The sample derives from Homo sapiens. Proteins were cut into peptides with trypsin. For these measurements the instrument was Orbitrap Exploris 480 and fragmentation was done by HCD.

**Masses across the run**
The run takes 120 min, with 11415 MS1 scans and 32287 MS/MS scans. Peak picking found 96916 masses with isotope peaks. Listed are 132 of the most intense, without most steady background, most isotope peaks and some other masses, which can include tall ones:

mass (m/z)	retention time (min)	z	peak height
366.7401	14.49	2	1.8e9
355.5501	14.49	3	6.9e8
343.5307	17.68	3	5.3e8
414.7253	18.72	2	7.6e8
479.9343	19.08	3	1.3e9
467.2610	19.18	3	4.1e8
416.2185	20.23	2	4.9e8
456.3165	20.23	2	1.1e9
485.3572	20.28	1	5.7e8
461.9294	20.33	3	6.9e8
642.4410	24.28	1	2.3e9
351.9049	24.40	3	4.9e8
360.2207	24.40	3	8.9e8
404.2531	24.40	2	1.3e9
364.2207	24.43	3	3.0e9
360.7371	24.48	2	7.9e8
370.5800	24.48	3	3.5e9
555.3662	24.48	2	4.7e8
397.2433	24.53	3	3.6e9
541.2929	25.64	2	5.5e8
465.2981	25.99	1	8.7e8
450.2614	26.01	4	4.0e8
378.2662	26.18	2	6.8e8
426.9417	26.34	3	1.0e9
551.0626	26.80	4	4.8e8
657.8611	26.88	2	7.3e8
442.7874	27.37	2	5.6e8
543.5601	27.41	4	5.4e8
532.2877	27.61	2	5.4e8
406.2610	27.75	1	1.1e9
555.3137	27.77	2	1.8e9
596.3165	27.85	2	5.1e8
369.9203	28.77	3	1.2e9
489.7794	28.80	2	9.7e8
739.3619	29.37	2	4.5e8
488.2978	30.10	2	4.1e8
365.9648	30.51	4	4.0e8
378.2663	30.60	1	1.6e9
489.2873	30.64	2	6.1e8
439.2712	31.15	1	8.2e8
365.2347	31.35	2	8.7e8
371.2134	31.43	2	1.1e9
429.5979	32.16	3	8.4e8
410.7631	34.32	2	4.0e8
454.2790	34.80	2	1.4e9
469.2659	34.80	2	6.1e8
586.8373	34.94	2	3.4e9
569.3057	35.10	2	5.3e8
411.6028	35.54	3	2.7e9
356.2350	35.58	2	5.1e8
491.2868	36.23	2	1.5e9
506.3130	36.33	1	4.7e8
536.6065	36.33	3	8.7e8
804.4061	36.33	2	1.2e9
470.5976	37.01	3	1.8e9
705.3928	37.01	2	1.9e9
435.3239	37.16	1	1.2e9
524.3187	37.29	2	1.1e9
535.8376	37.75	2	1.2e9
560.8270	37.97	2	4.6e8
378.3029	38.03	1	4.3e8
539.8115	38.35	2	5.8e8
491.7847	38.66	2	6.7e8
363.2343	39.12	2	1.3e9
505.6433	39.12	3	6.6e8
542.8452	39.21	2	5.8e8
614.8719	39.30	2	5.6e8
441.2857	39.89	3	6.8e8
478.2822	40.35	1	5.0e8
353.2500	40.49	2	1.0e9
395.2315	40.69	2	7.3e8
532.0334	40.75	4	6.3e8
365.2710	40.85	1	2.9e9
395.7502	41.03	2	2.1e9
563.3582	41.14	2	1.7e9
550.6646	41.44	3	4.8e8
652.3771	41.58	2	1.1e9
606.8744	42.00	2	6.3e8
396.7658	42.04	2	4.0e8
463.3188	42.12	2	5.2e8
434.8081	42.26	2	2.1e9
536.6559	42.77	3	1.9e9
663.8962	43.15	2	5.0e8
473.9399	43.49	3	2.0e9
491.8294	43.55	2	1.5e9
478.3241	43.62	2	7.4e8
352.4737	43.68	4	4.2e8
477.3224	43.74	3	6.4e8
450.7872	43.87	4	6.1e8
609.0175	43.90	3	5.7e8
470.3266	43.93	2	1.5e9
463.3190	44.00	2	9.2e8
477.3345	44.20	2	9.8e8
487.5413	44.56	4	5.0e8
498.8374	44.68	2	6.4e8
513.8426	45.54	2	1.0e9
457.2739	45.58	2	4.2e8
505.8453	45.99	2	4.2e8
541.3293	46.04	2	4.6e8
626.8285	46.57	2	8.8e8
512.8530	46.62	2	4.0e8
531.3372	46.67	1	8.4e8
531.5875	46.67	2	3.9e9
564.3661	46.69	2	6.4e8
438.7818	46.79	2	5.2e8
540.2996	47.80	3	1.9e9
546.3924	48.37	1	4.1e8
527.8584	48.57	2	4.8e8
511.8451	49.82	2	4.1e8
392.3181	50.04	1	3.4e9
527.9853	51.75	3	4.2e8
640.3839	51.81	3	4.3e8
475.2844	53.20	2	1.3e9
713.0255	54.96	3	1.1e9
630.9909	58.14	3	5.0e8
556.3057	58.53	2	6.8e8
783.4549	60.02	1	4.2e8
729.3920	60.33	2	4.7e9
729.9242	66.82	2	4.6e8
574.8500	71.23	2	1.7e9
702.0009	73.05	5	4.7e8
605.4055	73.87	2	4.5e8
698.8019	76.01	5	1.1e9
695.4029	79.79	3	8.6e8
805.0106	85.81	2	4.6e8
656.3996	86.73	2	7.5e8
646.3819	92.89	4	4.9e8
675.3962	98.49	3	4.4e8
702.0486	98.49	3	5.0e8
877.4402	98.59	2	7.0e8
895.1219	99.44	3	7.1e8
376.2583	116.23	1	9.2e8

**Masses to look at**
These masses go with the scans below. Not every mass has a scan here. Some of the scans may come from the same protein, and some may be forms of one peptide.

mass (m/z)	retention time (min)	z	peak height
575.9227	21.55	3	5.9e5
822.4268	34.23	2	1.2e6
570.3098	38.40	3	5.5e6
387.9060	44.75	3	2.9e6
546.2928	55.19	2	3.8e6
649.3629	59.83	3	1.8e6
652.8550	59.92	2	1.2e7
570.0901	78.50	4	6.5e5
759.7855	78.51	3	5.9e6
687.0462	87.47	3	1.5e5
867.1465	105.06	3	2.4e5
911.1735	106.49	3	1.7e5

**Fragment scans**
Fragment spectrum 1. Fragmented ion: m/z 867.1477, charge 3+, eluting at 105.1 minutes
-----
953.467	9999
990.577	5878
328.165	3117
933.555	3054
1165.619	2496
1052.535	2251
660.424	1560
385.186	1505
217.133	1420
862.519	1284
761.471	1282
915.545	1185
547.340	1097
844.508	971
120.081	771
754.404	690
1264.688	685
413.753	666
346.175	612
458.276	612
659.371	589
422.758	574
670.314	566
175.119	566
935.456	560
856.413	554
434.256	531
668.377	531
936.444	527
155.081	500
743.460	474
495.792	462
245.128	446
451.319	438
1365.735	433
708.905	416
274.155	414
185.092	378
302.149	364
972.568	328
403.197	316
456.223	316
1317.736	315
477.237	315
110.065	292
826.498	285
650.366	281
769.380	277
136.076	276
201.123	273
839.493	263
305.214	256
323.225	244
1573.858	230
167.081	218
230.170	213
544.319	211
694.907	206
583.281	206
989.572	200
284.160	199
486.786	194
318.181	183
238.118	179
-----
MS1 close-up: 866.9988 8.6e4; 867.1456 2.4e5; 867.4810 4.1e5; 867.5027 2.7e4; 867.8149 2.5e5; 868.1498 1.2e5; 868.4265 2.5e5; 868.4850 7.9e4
Peptide call: (+304.21)-EILTTAGPFTVLVPSVSSFSSR
Assignment confidence: high, 99%
Source protein: Stabilin-1 (STAB1, Q9NY15)
Interpreted peaks:
-----
953.467	9999 (y9)
990.577	5878 (b7)
328.165	3117 (internal-PFT-H2O)
933.555	3054 (b6)
1165.619	2496 (y11)
1052.535	2251 (y10)
660.424	1560 (b3)
385.186	1505 (unassigned)
217.133	1420 (internal-PF-CO)
862.519	1284 (b5)
761.471	1282 (b4)
915.545	1185 (b6-H2O)
547.340	1097 (b2)
844.508	971 (b5-H2O)
120.081	771 (imm. F)
754.404	690 (unassigned)
1264.688	685 (y12)
413.753	666 (unassigned)
346.175	612 (internal-PFT)
458.276	612 (unassigned)
659.371	589 (unassigned)
422.758	574 (unassigned)
670.314	566 (y6)
175.119	566 (y1)
935.456	560 (y9-H2O)
856.413	554 (y8)
434.256	531 (b1)
668.377	531 (unassigned)
936.444	527 (y9-NH3)
155.081	500 (internal-GP)
743.460	474 (b4-H2O)
495.792	462 (unassigned)
245.128	446 (internal-PF)
451.319	438 (unassigned)
1365.735	433 (y13)
708.905	416 (unassigned)
274.155	414 (unassigned)
185.092	378 (internal-PS)
302.149	364 (internal-GPF)
972.568	328 (b7-H2O)
403.197	316 (internal-GPFT)
456.223	316 (unassigned)
1317.736	315 (b10-H2O)
477.237	315 (y9++)
110.065	292 (unassigned)
826.498	285 (unassigned)
650.366	281 (unassigned)
769.380	277 (y7)
136.076	276 (unassigned)
201.123	273 (internal-TV)
839.493	263 (unassigned)
305.214	256 (cleaved tag)
323.225	244 (unassigned)
1573.858	230 (unassigned)
167.081	218 (internal-PS-H2O)
230.170	213 (unassigned)
544.319	211 (unassigned)
694.907	206 (unassigned)
583.281	206 (y5)
989.572	200 (unassigned)
284.160	199 (internal-VPS)
486.786	194 (unassigned)
318.181	183 (unassigned)
238.118	179 (unassigned)
-----

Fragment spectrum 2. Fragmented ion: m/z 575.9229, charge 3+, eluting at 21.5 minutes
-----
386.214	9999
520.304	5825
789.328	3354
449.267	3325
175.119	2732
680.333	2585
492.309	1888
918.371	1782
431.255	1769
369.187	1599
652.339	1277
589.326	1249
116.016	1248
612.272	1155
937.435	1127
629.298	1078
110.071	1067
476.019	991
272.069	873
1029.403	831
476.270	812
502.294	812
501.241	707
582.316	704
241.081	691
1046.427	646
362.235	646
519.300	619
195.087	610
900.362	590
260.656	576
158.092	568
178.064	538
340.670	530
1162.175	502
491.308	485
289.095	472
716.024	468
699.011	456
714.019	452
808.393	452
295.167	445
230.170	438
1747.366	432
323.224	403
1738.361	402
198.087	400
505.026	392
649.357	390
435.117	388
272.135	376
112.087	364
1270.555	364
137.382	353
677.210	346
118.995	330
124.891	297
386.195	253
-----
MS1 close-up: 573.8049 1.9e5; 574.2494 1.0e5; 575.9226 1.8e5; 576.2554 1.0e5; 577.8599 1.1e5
Peptide call: (+304.21)-GSAC(+57.02)QEC(+57.02)QDPNR
Assignment confidence: high, 99%
Source protein: Stabilin-1 (STAB1, Q9NY15)
Interpreted peaks:
-----
386.214	9999 (y3)
520.304	5825 (b3)
789.328	3354 (y6)
449.267	3325 (b2)
175.119	2732 (y1)
680.333	2585 (b4)
492.309	1888 (a3)
918.371	1782 (y7)
431.255	1769 (b2-H2O)
369.187	1599 (y3-NH3)
652.339	1277 (a4)
589.326	1249 (unassigned)
116.016	1248 (unassigned)
612.272	1155 (y5-NH3)
937.435	1127 (b6)
629.298	1078 (y5)
110.071	1067 (unassigned)
476.019	991 (unassigned)
272.069	873 (unassigned)
1029.403	831 (y8-NH3)
476.270	812 (unassigned)
502.294	812 (b3-H2O)
501.241	707 (y4)
582.316	704 (unassigned)
241.081	691 (unassigned)
1046.427	646 (y8)
362.235	646 (b1)
519.300	619 (unassigned)
195.087	610 (unassigned)
900.362	590 (y7-H2O)
260.656	576 (unassigned)
158.092	568 (y1-NH3)
178.064	538 (unassigned)
340.670	530 (unassigned)
1162.175	502 (unassigned)
491.308	485 (unassigned)
289.095	472 (internal-C(+57.02)Q)
716.024	468 (unassigned)
699.011	456 (unassigned)
714.019	452 (unassigned)
808.393	452 (b5)
295.167	445 (unassigned)
230.170	438 (unassigned)
1747.366	432 (unassigned)
323.224	403 (unassigned)
1738.361	402 (unassigned)
198.087	400 (unassigned)
505.026	392 (unassigned)
649.357	390 (unassigned)
435.117	388 (unassigned)
272.135	376 (y2-NH3)
112.087	364 (imm. R-NH3)
1270.555	364 (unassigned)
137.382	353 (unassigned)
677.210	346 (unassigned)
118.995	330 (unassigned)
124.891	297 (unassigned)
386.195	253 (unassigned)
-----

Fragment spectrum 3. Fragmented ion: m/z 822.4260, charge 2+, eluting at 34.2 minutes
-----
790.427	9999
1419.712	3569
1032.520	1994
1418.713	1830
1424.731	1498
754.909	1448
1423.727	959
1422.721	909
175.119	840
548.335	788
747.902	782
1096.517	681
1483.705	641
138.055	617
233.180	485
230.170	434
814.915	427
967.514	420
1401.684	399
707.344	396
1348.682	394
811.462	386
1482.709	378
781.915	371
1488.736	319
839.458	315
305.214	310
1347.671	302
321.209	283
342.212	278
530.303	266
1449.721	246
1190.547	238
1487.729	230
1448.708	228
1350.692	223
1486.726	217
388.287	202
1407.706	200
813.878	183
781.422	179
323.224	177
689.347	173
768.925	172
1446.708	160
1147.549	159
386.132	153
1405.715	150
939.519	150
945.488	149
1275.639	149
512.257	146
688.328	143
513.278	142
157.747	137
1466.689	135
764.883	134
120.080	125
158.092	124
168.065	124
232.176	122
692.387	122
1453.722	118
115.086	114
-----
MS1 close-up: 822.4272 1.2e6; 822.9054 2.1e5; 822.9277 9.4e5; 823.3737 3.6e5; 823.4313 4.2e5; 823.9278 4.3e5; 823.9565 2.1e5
Peptide call: K(+304.21)DSGFQM(+15.99)NQLR
Assignment confidence: medium, 65%
Lower-ranked matches: (+304.21)-KDSGFQM(+15.99)NQLR (very low, 15%)
The doubt is over which residue is modified.
Source protein: Serotransferrin (TF, P02787), if the peptide is right
Interpreted peaks under the best match:
-----
790.427	9999 (precursor-CH4SO++)
1419.712	3569 (unassigned)
1032.520	1994 (y9-CH4SO)
1418.713	1830 (unassigned)
1424.731	1498 (unassigned)
754.909	1448 (unassigned)
1423.727	959 (unassigned)
1422.721	909 (unassigned)
175.119	840 (y1)
548.335	788 (b2)
747.902	782 (unassigned)
1096.517	681 (y9)
1483.705	641 (unassigned)
138.055	617 (unassigned)
233.180	485 (unassigned)
230.170	434 (unassigned)
814.915	427 (unassigned)
967.514	420 (b6)
1401.684	399 (unassigned)
707.344	396 (unassigned)
1348.682	394 (unassigned)
811.462	386 (a5)
1482.709	378 (unassigned)
781.915	371 (unassigned)
1488.736	319 (unassigned)
839.458	315 (b5)
305.214	310 (cleaved tag)
1347.671	302 (unassigned)
321.209	283 (unassigned)
342.212	278 (unassigned)
530.303	266 (y4)
1449.721	246 (unassigned)
1190.547	238 (unassigned)
1487.729	230 (unassigned)
1448.708	228 (unassigned)
1350.692	223 (unassigned)
1486.726	217 (unassigned)
388.287	202 (unassigned)
1407.706	200 (unassigned)
813.878	183 (unassigned)
781.422	179 (unassigned)
323.224	177 (unassigned)
689.347	173 (unassigned)
768.925	172 (unassigned)
1446.708	160 (unassigned)
1147.549	159 (y10-CH4SO)
386.132	153 (unassigned)
1405.715	150 (unassigned)
939.519	150 (a6)
945.488	149 (y8-CH4SO)
1275.639	149 (unassigned)
512.257	146 (unassigned)
688.328	143 (unassigned)
513.278	142 (y4-NH3)
157.747	137 (unassigned)
1466.689	135 (unassigned)
764.883	134 (unassigned)
120.080	125 (imm. F)
158.092	124 (y1-NH3)
168.065	124 (unassigned)
232.176	122 (unassigned)
692.387	122 (b4)
1453.722	118 (unassigned)
115.086	114 (unassigned)
-----

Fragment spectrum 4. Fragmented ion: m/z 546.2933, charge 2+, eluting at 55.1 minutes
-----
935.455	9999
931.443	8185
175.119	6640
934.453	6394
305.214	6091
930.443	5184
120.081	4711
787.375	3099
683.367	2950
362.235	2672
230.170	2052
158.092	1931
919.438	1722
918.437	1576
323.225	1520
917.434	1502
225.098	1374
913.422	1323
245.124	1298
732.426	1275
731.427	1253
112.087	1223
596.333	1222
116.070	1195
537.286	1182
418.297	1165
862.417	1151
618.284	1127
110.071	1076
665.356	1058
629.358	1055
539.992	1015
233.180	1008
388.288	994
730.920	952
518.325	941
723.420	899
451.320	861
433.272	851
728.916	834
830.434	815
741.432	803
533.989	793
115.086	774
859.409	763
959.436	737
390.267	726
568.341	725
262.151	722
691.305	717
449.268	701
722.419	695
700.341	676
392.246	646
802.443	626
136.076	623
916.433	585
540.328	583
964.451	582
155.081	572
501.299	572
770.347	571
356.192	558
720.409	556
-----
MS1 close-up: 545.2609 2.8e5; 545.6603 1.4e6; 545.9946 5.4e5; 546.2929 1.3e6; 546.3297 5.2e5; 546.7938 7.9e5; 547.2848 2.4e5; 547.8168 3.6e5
Peptide call: (+304.21)-SGFSFSR
Assignment confidence: high, 99%
Source protein: Stabilin-1 (STAB1, Q9NY15)
Interpreted peaks:
-----
935.455	9999 (unassigned)
931.443	8185 (unassigned)
175.119	6640 (y1)
934.453	6394 (unassigned)
305.214	6091 (cleaved tag)
930.443	5184 (unassigned)
120.081	4711 (imm. F)
787.375	3099 (unassigned)
683.367	2950 (b4)
362.235	2672 (unassigned)
230.170	2052 (unassigned)
158.092	1931 (y1-NH3)
919.438	1722 (unassigned)
918.437	1576 (unassigned)
323.225	1520 (unassigned)
917.434	1502 (unassigned)
225.098	1374 (unassigned)
913.422	1323 (unassigned)
245.124	1298 (y2-NH3)
732.426	1275 (unassigned)
731.427	1253 (unassigned)
112.087	1223 (imm. R-NH3)
596.333	1222 (b3)
116.070	1195 (unassigned)
537.286	1182 (precursor-H2O++)
418.297	1165 (unassigned)
862.417	1151 (unassigned)
618.284	1127 (unassigned)
110.071	1076 (unassigned)
665.356	1058 (b4-H2O)
629.358	1055 (unassigned)
539.992	1015 (unassigned)
233.180	1008 (unassigned)
388.288	994 (unassigned)
730.920	952 (unassigned)
518.325	941 (unassigned)
723.420	899 (unassigned)
451.320	861 (unassigned)
433.272	851 (unassigned)
728.916	834 (unassigned)
830.434	815 (b5)
741.432	803 (unassigned)
533.989	793 (unassigned)
115.086	774 (unassigned)
859.409	763 (unassigned)
959.436	737 (unassigned)
390.267	726 (unassigned)
568.341	725 (a3)
262.151	722 (y2)
691.305	717 (unassigned)
449.268	701 (b2)
722.419	695 (unassigned)
700.341	676 (y6)
392.246	646 (b1)
802.443	626 (a5)
136.076	623 (unassigned)
916.433	585 (unassigned)
540.328	583 (unassigned)
964.451	582 (unassigned)
155.081	572 (unassigned)
501.299	572 (unassigned)
770.347	571 (unassigned)
356.192	558 (unassigned)
720.409	556 (unassigned)
-----

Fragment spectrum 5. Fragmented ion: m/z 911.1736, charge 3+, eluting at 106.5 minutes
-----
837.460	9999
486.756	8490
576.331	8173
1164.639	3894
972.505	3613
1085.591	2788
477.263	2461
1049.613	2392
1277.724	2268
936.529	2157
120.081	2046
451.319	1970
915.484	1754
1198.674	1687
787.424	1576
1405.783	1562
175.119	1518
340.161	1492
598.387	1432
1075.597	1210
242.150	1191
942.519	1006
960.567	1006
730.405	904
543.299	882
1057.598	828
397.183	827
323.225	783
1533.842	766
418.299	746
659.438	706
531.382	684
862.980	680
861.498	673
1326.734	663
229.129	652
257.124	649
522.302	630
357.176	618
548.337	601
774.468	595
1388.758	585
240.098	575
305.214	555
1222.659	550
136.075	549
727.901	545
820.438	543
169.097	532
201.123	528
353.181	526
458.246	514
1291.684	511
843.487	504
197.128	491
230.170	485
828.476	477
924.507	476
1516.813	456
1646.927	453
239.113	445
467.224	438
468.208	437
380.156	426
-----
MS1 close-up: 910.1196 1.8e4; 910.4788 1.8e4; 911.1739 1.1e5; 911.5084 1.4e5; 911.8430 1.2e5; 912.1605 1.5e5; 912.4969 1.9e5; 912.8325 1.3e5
Peptide call: (+304.21)-GDVPGGQGLLQQLDLVPAFSLFR
Assignment confidence: high, 99%
Source protein: Stabilin-1 (STAB1, Q9NY15)
Interpreted peaks:
-----
837.460	9999 (y7)
486.756	8490 (unassigned)
576.331	8173 (b3)
1164.639	3894 (y10)
972.505	3613 (b8)
1085.591	2788 (b9)
477.263	2461 (b2)
1049.613	2392 (y9)
1277.724	2268 (y11)
936.529	2157 (y8)
120.081	2046 (imm. F)
451.319	1970 (unassigned)
915.484	1754 (b7)
1198.674	1687 (b10)
787.424	1576 (b6)
1405.783	1562 (y12)
175.119	1518 (y1)
340.161	1492 (internal-PGGQ)
598.387	1432 (unassigned)
1075.597	1210 (unassigned)
242.150	1191 (internal-LQ)
942.519	1006 (unassigned)
960.567	1006 (unassigned)
730.405	904 (b5)
543.299	882 (unassigned)
1057.598	828 (a9)
397.183	827 (internal-PGGQG)
323.225	783 (unassigned)
1533.842	766 (y13)
418.299	746 (unassigned)
659.438	706 (unassigned)
531.382	684 (unassigned)
862.980	680 (unassigned)
861.498	673 (unassigned)
1326.734	663 (b11)
229.129	652 (internal-QQ-CO)
257.124	649 (internal-QQ)
522.302	630 (y4)
357.176	618 (internal-QLD)
548.337	601 (a3)
774.468	595 (unassigned)
1388.758	585 (y12-NH3)
240.098	575 (unassigned)
305.214	555 (cleaved tag)
1222.659	550 (unassigned)
136.075	549 (unassigned)
727.901	545 (unassigned)
820.438	543 (y7-NH3)
169.097	532 (internal-PA)
201.123	528 (internal-SL)
353.181	526 (unassigned)
458.246	514 (unassigned)
1291.684	511 (unassigned)
843.487	504 (unassigned)
197.128	491 (internal-VP)
230.170	485 (unassigned)
828.476	477 (unassigned)
924.507	476 (unassigned)
1516.813	456 (y13-NH3)
1646.927	453 (y14)
239.113	445 (unassigned)
467.224	438 (unassigned)
468.208	437 (unassigned)
380.156	426 (unassigned)
-----

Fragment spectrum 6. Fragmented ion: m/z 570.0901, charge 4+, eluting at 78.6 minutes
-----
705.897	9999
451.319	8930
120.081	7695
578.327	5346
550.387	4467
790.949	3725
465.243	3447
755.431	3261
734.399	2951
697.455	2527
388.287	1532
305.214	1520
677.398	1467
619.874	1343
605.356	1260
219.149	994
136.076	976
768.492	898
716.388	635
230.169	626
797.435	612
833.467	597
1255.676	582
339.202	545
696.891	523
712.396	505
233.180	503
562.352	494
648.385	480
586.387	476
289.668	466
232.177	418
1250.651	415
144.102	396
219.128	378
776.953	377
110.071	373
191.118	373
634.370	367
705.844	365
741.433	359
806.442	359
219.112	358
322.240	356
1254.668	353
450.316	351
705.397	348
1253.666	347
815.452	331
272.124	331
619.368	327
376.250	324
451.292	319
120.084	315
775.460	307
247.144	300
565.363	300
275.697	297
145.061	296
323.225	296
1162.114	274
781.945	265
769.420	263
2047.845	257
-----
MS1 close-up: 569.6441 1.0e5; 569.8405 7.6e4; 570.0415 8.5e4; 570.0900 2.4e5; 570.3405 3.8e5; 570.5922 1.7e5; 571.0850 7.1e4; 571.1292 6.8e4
Peptide call: (+304.21)-C(+57.02)LVEK(+304.21)GDVAFVK(+304.21)
Assignment confidence: high, 99%
Source protein: Serotransferrin (TF, P02787)
Interpreted peaks:
-----
705.897	9999 (b7++)
451.319	8930 (y1)
120.081	7695 (imm. F)
578.327	5346 (b2)
550.387	4467 (y2)
790.949	3725 (b9++)
465.243	3447 (b1)
755.431	3261 (b8++)
734.399	2951 (internal-EK(+304.21)GD)
697.455	2527 (y3)
388.287	1532 (unassigned)
305.214	1520 (cleaved tag)
677.398	1467 (b3)
619.874	1343 (b5++)
605.356	1260 (internal-K(+304.21)GD)
219.149	994 (internal-FV-CO)
136.076	976 (unassigned)
768.492	898 (y4)
716.388	635 (unassigned)
230.169	626 (unassigned)
797.435	612 (unassigned)
833.467	597 (unassigned)
1255.676	582 (unassigned)
339.202	545 (unassigned)
696.891	523 (b7-H2O++)
712.396	505 (unassigned)
233.180	503 (unassigned)
562.352	494 (internal-EK(+304.21))
648.385	480 (b6++)
586.387	476 (unassigned)
289.668	466 (unassigned)
232.177	418 (unassigned)
1250.651	415 (unassigned)
144.102	396 (unassigned)
219.128	378 (unassigned)
776.953	377 (unassigned)
110.071	373 (unassigned)
191.118	373 (internal-AF-CO)
634.370	367 (unassigned)
705.844	365 (unassigned)
741.433	359 (unassigned)
806.442	359 (b4)
219.112	358 (internal-AF)
322.240	356 (unassigned)
1254.668	353 (unassigned)
450.316	351 (unassigned)
705.397	348 (unassigned)
1253.666	347 (unassigned)
815.452	331 (unassigned)
272.124	331 (internal-GDV)
619.368	327 (internal-EK(+304.21)G)
376.250	324 (unassigned)
451.292	319 (unassigned)
120.084	315 (unassigned)
775.460	307 (unassigned)
247.144	300 (internal-FV)
565.363	300 (unassigned)
275.697	297 (y2++)
145.061	296 (unassigned)
323.225	296 (unassigned)
1162.114	274 (unassigned)
781.945	265 (b9-H2O++)
769.420	263 (unassigned)
2047.845	257 (unassigned)
-----

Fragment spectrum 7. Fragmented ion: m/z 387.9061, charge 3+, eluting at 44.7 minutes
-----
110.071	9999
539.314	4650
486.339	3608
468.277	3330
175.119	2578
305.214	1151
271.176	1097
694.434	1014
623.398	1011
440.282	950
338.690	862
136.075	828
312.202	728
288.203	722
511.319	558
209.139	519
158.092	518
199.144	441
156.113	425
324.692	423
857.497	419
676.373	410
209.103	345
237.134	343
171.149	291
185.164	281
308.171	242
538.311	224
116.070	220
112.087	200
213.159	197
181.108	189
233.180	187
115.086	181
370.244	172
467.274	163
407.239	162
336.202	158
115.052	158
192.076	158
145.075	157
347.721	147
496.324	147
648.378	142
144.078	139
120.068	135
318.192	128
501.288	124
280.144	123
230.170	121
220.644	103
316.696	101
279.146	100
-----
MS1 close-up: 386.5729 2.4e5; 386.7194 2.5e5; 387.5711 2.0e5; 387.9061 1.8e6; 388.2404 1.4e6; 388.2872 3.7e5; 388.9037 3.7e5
Peptide call: (+304.21)-YAHVVLR
Assignment confidence: fairly high, 95%
Source protein: Small ribosomal subunit protein uS13 (RPS18, P62269)
Interpreted peaks:
-----
110.071	9999 (imm. H)
539.314	4650 (b2)
486.339	3608 (y4)
468.277	3330 (b1)
175.119	2578 (y1)
305.214	1151 (cleaved tag)
271.176	1097 (y2-NH3)
694.434	1014 (y6)
623.398	1011 (y5)
440.282	950 (a1)
338.690	862 (b3++)
136.075	828 (imm. Y)
312.202	728 (y5++)
288.203	722 (y2)
511.319	558 (a2)
209.139	519 (internal-HV-CO)
158.092	518 (y1-NH3)
199.144	441 (internal-VV)
156.113	425 (unassigned)
324.692	423 (unassigned)
857.497	419 (unassigned)
676.373	410 (b3)
209.103	345 (internal-AH)
237.134	343 (internal-HV)
171.149	291 (internal-VV-CO)
185.164	281 (internal-VL-CO)
308.171	242 (internal-AHV)
538.311	224 (unassigned)
116.070	220 (unassigned)
112.087	200 (imm. R-NH3)
213.159	197 (internal-VL)
181.108	189 (internal-AH-CO)
233.180	187 (unassigned)
115.086	181 (unassigned)
370.244	172 (y3-NH3)
467.274	163 (unassigned)
407.239	162 (internal-AHVV)
336.202	158 (internal-HVV)
115.052	158 (unassigned)
192.076	158 (unassigned)
145.075	157 (unassigned)
347.721	147 (y6++)
496.324	147 (unassigned)
648.378	142 (a3)
144.078	139 (unassigned)
120.068	135 (unassigned)
318.192	128 (unassigned)
501.288	124 (unassigned)
280.144	123 (unassigned)
230.170	121 (unassigned)
220.644	103 (unassigned)
316.696	101 (unassigned)
279.146	100 (unassigned)
-----

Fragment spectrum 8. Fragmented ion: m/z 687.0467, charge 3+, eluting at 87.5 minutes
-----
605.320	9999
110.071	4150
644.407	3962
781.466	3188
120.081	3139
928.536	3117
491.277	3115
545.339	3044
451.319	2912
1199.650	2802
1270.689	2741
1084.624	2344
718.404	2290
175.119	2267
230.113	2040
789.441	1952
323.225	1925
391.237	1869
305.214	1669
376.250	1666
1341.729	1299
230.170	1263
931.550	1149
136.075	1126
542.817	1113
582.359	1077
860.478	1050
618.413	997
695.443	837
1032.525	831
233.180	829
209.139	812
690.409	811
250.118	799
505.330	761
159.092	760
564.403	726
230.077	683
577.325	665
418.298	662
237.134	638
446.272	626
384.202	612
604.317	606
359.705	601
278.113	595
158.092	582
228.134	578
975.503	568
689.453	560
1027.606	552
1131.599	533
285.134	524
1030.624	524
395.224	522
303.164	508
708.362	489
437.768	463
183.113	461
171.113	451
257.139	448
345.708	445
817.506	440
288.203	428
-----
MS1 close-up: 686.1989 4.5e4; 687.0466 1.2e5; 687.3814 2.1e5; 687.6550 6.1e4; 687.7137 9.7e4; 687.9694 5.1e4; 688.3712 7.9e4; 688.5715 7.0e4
Peptide call: (+304.21)-AN(+0.98)NIAAN(+0.98)GVFHVVTGLR
Assignment confidence: fairly high, 95%
Source protein: Stabilin-1 (STAB1, Q9NY15)
Interpreted peaks:
-----
605.320	9999 (b3)
110.071	4150 (imm. H)
644.407	3962 (y6)
781.466	3188 (y7)
120.081	3139 (imm. F)
928.536	3117 (y8)
491.277	3115 (b2)
545.339	3044 (y5)
451.319	2912 (unassigned)
1199.650	2802 (y11)
1270.689	2741 (y12)
1084.624	2344 (y10)
718.404	2290 (b4)
175.119	2267 (y1)
230.113	2040 (unassigned)
789.441	1952 (b5)
323.225	1925 (unassigned)
391.237	1869 (y7++)
305.214	1669 (cleaved tag)
376.250	1666 (b1)
1341.729	1299 (y13)
230.170	1263 (unassigned)
931.550	1149 (unassigned)
136.075	1126 (unassigned)
542.817	1113 (y10++)
582.359	1077 (unassigned)
860.478	1050 (b6)
618.413	997 (unassigned)
695.443	837 (unassigned)
1032.525	831 (b8)
233.180	829 (unassigned)
209.139	812 (internal-HV-CO)
690.409	811 (a4)
250.118	799 (unassigned)
505.330	761 (unassigned)
159.092	760 (unassigned)
564.403	726 (unassigned)
230.077	683 (internal-N(+0.98)N)
577.325	665 (a3)
418.298	662 (unassigned)
237.134	638 (internal-HV)
446.272	626 (y4)
384.202	612 (internal-VFH)
604.317	606 (unassigned)
359.705	601 (unassigned)
278.113	595 (unassigned)
158.092	582 (y1-NH3)
228.134	578 (internal-NI)
975.503	568 (b7)
689.453	560 (unassigned)
1027.606	552 (y9)
1131.599	533 (b9)
285.134	524 (internal-FH)
1030.624	524 (unassigned)
395.224	522 (unassigned)
303.164	508 (unassigned)
708.362	489 (b11++)
437.768	463 (unassigned)
183.113	461 (unassigned)
171.113	451 (internal-GL)
257.139	448 (internal-FH-CO)
345.708	445 (unassigned)
817.506	440 (unassigned)
288.203	428 (y2)
-----

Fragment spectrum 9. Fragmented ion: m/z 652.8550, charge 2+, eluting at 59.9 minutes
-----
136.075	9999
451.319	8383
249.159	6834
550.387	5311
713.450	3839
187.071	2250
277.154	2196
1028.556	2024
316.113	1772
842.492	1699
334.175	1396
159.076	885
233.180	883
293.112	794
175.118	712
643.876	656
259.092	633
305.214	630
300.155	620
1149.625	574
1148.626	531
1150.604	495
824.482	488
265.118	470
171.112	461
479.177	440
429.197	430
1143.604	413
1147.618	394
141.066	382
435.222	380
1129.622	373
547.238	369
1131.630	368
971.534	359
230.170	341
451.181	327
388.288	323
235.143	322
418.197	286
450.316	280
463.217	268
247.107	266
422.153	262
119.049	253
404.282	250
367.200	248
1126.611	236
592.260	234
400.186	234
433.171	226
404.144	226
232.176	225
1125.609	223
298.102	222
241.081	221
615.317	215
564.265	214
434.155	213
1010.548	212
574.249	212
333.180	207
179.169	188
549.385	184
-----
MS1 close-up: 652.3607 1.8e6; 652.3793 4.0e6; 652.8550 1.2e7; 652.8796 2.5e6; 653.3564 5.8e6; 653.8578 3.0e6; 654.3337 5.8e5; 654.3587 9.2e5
Peptide call: YLGEEYVK(+304.21)
Assignment confidence: high, 99%
Source protein: Serotransferrin (TF, P02787)
Interpreted peaks:
-----
136.075	9999 (imm. Y)
451.319	8383 (y1)
249.159	6834 (a2)
550.387	5311 (y2)
713.450	3839 (y3)
187.071	2250 (internal-GE)
277.154	2196 (b2)
1028.556	2024 (y6)
316.113	1772 (internal-GEE)
842.492	1699 (y4)
334.175	1396 (b3)
159.076	885 (internal-GE-CO)
233.180	883 (unassigned)
293.112	794 (internal-EY)
175.118	712 (unassigned)
643.876	656 (unassigned)
259.092	633 (internal-EE)
305.214	630 (cleaved tag)
300.155	620 (internal-LGE)
1149.625	574 (unassigned)
1148.626	531 (unassigned)
1150.604	495 (unassigned)
824.482	488 (y4-H2O)
265.118	470 (internal-EY-CO)
171.112	461 (internal-LG)
479.177	440 (internal-GEEY)
429.197	430 (internal-LGEE)
1143.604	413 (unassigned)
1147.618	394 (unassigned)
141.066	382 (unassigned)
435.222	380 (a4)
1129.622	373 (unassigned)
547.238	369 (unassigned)
1131.630	368 (unassigned)
971.534	359 (y5)
230.170	341 (unassigned)
451.181	327 (unassigned)
388.288	323 (unassigned)
235.143	322 (unassigned)
418.197	286 (unassigned)
450.316	280 (unassigned)
463.217	268 (b4)
247.107	266 (unassigned)
422.153	262 (internal-EEY)
119.049	253 (unassigned)
404.282	250 (unassigned)
367.200	248 (unassigned)
1126.611	236 (unassigned)
592.260	234 (b5)
400.186	234 (unassigned)
433.171	226 (unassigned)
404.144	226 (internal-EEY-H2O)
232.176	225 (unassigned)
1125.609	223 (unassigned)
298.102	222 (internal-GEE-H2O)
241.081	221 (internal-EE-H2O)
615.317	215 (unassigned)
564.265	214 (a5)
434.155	213 (unassigned)
1010.548	212 (y6-H2O)
574.249	212 (b5-H2O)
333.180	207 (unassigned)
179.169	188 (unassigned)
549.385	184 (unassigned)
-----

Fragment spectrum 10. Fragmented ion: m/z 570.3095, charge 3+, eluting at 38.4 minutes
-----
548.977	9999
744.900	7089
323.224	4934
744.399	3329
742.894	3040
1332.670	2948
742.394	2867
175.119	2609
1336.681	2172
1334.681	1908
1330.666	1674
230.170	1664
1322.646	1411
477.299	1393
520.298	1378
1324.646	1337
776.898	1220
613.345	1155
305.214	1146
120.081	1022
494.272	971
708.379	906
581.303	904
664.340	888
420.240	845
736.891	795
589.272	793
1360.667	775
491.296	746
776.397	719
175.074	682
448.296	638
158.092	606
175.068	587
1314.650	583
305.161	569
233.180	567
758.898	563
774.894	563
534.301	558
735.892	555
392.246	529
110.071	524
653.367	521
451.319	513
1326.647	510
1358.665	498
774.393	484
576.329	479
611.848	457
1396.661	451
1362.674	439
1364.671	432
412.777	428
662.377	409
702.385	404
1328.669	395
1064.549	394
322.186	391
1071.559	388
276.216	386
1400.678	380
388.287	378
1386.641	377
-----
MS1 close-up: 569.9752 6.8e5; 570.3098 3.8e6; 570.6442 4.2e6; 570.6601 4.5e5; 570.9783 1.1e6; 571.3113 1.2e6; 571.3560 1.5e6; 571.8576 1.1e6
Peptide call: (+304.21)-DK(+304.21)EM(+15.99)SATFR
Assignment confidence: fairly high, 90%
Source protein: Lysophosphatidic acid receptor 1 (LPAR1, Q92633)
Interpreted peaks:
-----
548.977	9999 (precursor-CH4SO+++)
744.900	7089 (unassigned)
323.224	4934 (unassigned)
744.399	3329 (unassigned)
742.894	3040 (unassigned)
1332.670	2948 (unassigned)
742.394	2867 (unassigned)
175.119	2609 (y1)
1336.681	2172 (unassigned)
1334.681	1908 (unassigned)
1330.666	1674 (unassigned)
230.170	1664 (unassigned)
1322.646	1411 (unassigned)
477.299	1393 (unassigned)
520.298	1378 (unassigned)
1324.646	1337 (unassigned)
776.898	1220 (unassigned)
613.345	1155 (unassigned)
305.214	1146 (cleaved tag)
120.081	1022 (imm. F)
494.272	971 (y4)
708.379	906 (unassigned)
581.303	904 (y5)
664.340	888 (y6-CH4SO)
420.240	845 (b1)
736.891	795 (unassigned)
589.272	793 (unassigned)
1360.667	775 (unassigned)
491.296	746 (b3++)
776.397	719 (unassigned)
175.074	682 (unassigned)
448.296	638 (unassigned)
158.092	606 (y1-NH3)
175.068	587 (unassigned)
1314.650	583 (unassigned)
305.161	569 (y2-NH3)
233.180	567 (unassigned)
758.898	563 (b8-H2O++)
774.894	563 (unassigned)
534.301	558 (unassigned)
735.892	555 (unassigned)
392.246	529 (a1)
110.071	524 (unassigned)
653.367	521 (unassigned)
451.319	513 (unassigned)
1326.647	510 (unassigned)
1358.665	498 (unassigned)
774.393	484 (unassigned)
576.329	479 (unassigned)
611.848	457 (unassigned)
1396.661	451 (unassigned)
1362.674	439 (unassigned)
1364.671	432 (unassigned)
412.777	428 (unassigned)
662.377	409 (unassigned)
702.385	404 (unassigned)
1328.669	395 (unassigned)
1064.549	394 (unassigned)
322.186	391 (y2)
1071.559	388 (unassigned)
276.216	386 (unassigned)
1400.678	380 (unassigned)
388.287	378 (unassigned)
1386.641	377 (unassigned)
-----

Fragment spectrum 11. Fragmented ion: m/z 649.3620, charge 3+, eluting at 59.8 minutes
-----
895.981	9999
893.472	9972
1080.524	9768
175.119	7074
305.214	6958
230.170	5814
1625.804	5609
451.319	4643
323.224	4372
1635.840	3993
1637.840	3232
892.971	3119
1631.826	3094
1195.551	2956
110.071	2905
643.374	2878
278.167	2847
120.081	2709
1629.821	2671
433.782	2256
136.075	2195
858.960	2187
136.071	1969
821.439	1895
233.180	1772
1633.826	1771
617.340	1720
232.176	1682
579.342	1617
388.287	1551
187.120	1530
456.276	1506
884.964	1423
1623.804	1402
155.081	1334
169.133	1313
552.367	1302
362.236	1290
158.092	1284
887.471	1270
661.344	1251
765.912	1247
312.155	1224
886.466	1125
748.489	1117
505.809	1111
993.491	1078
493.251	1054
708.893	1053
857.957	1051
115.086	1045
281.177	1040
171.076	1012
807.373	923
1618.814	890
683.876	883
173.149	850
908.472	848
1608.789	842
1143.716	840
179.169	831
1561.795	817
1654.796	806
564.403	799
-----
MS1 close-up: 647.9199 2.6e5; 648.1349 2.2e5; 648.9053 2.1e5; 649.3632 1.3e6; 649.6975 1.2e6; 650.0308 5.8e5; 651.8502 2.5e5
Peptide call: no reliable match

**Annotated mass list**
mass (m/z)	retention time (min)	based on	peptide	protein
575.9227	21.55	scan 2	(+304.21)-GSAC(+57.02)QEC(+57.02)QDPNR	STAB1
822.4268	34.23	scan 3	K(+304.21)DSGFQM(+15.99)NQLR (uncertain)	TF, if the peptide is right
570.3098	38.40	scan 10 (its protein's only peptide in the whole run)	(+304.21)-DK(+304.21)EM(+15.99)SATFR	LPAR1 (rests on one peptide)
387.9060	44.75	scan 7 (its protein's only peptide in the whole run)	(+304.21)-YAHVVLR	RPS18 (rests on one peptide)
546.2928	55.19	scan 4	(+304.21)-SGFSFSR	STAB1
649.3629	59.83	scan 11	not assigned	-
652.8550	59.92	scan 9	YLGEEYVK(+304.21)	TF
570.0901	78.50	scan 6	(+304.21)-C(+57.02)LVEK(+304.21)GDVAFVK(+304.21)	TF
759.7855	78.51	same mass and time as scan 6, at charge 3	(+304.21)-C(+57.02)LVEK(+304.21)GDVAFVK(+304.21)	TF
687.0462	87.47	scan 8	(+304.21)-AN(+0.98)NIAAN(+0.98)GVFHVVTGLR	STAB1
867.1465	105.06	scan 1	(+304.21)-EILTTAGPFTVLVPSVSSFSSR	STAB1
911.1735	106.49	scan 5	(+304.21)-GDVPGGQGLLQQLDLVPAFSLFR	STAB1

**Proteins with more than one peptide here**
- Scans 1, 2, 4, 5 and 8: 5 peptides of Stabilin-1 (STAB1, Q9NY15). These scans cover residues 144-155, 389-410, 478-494, 1123-1145 and 1299-1305 of its 2570 residues.
- Scans 6 and 9: 2 peptides of Serotransferrin (TF, P02787). These scans cover residues 542-553 and 669-676 of its 698 residues. Scan 3 may belong here too.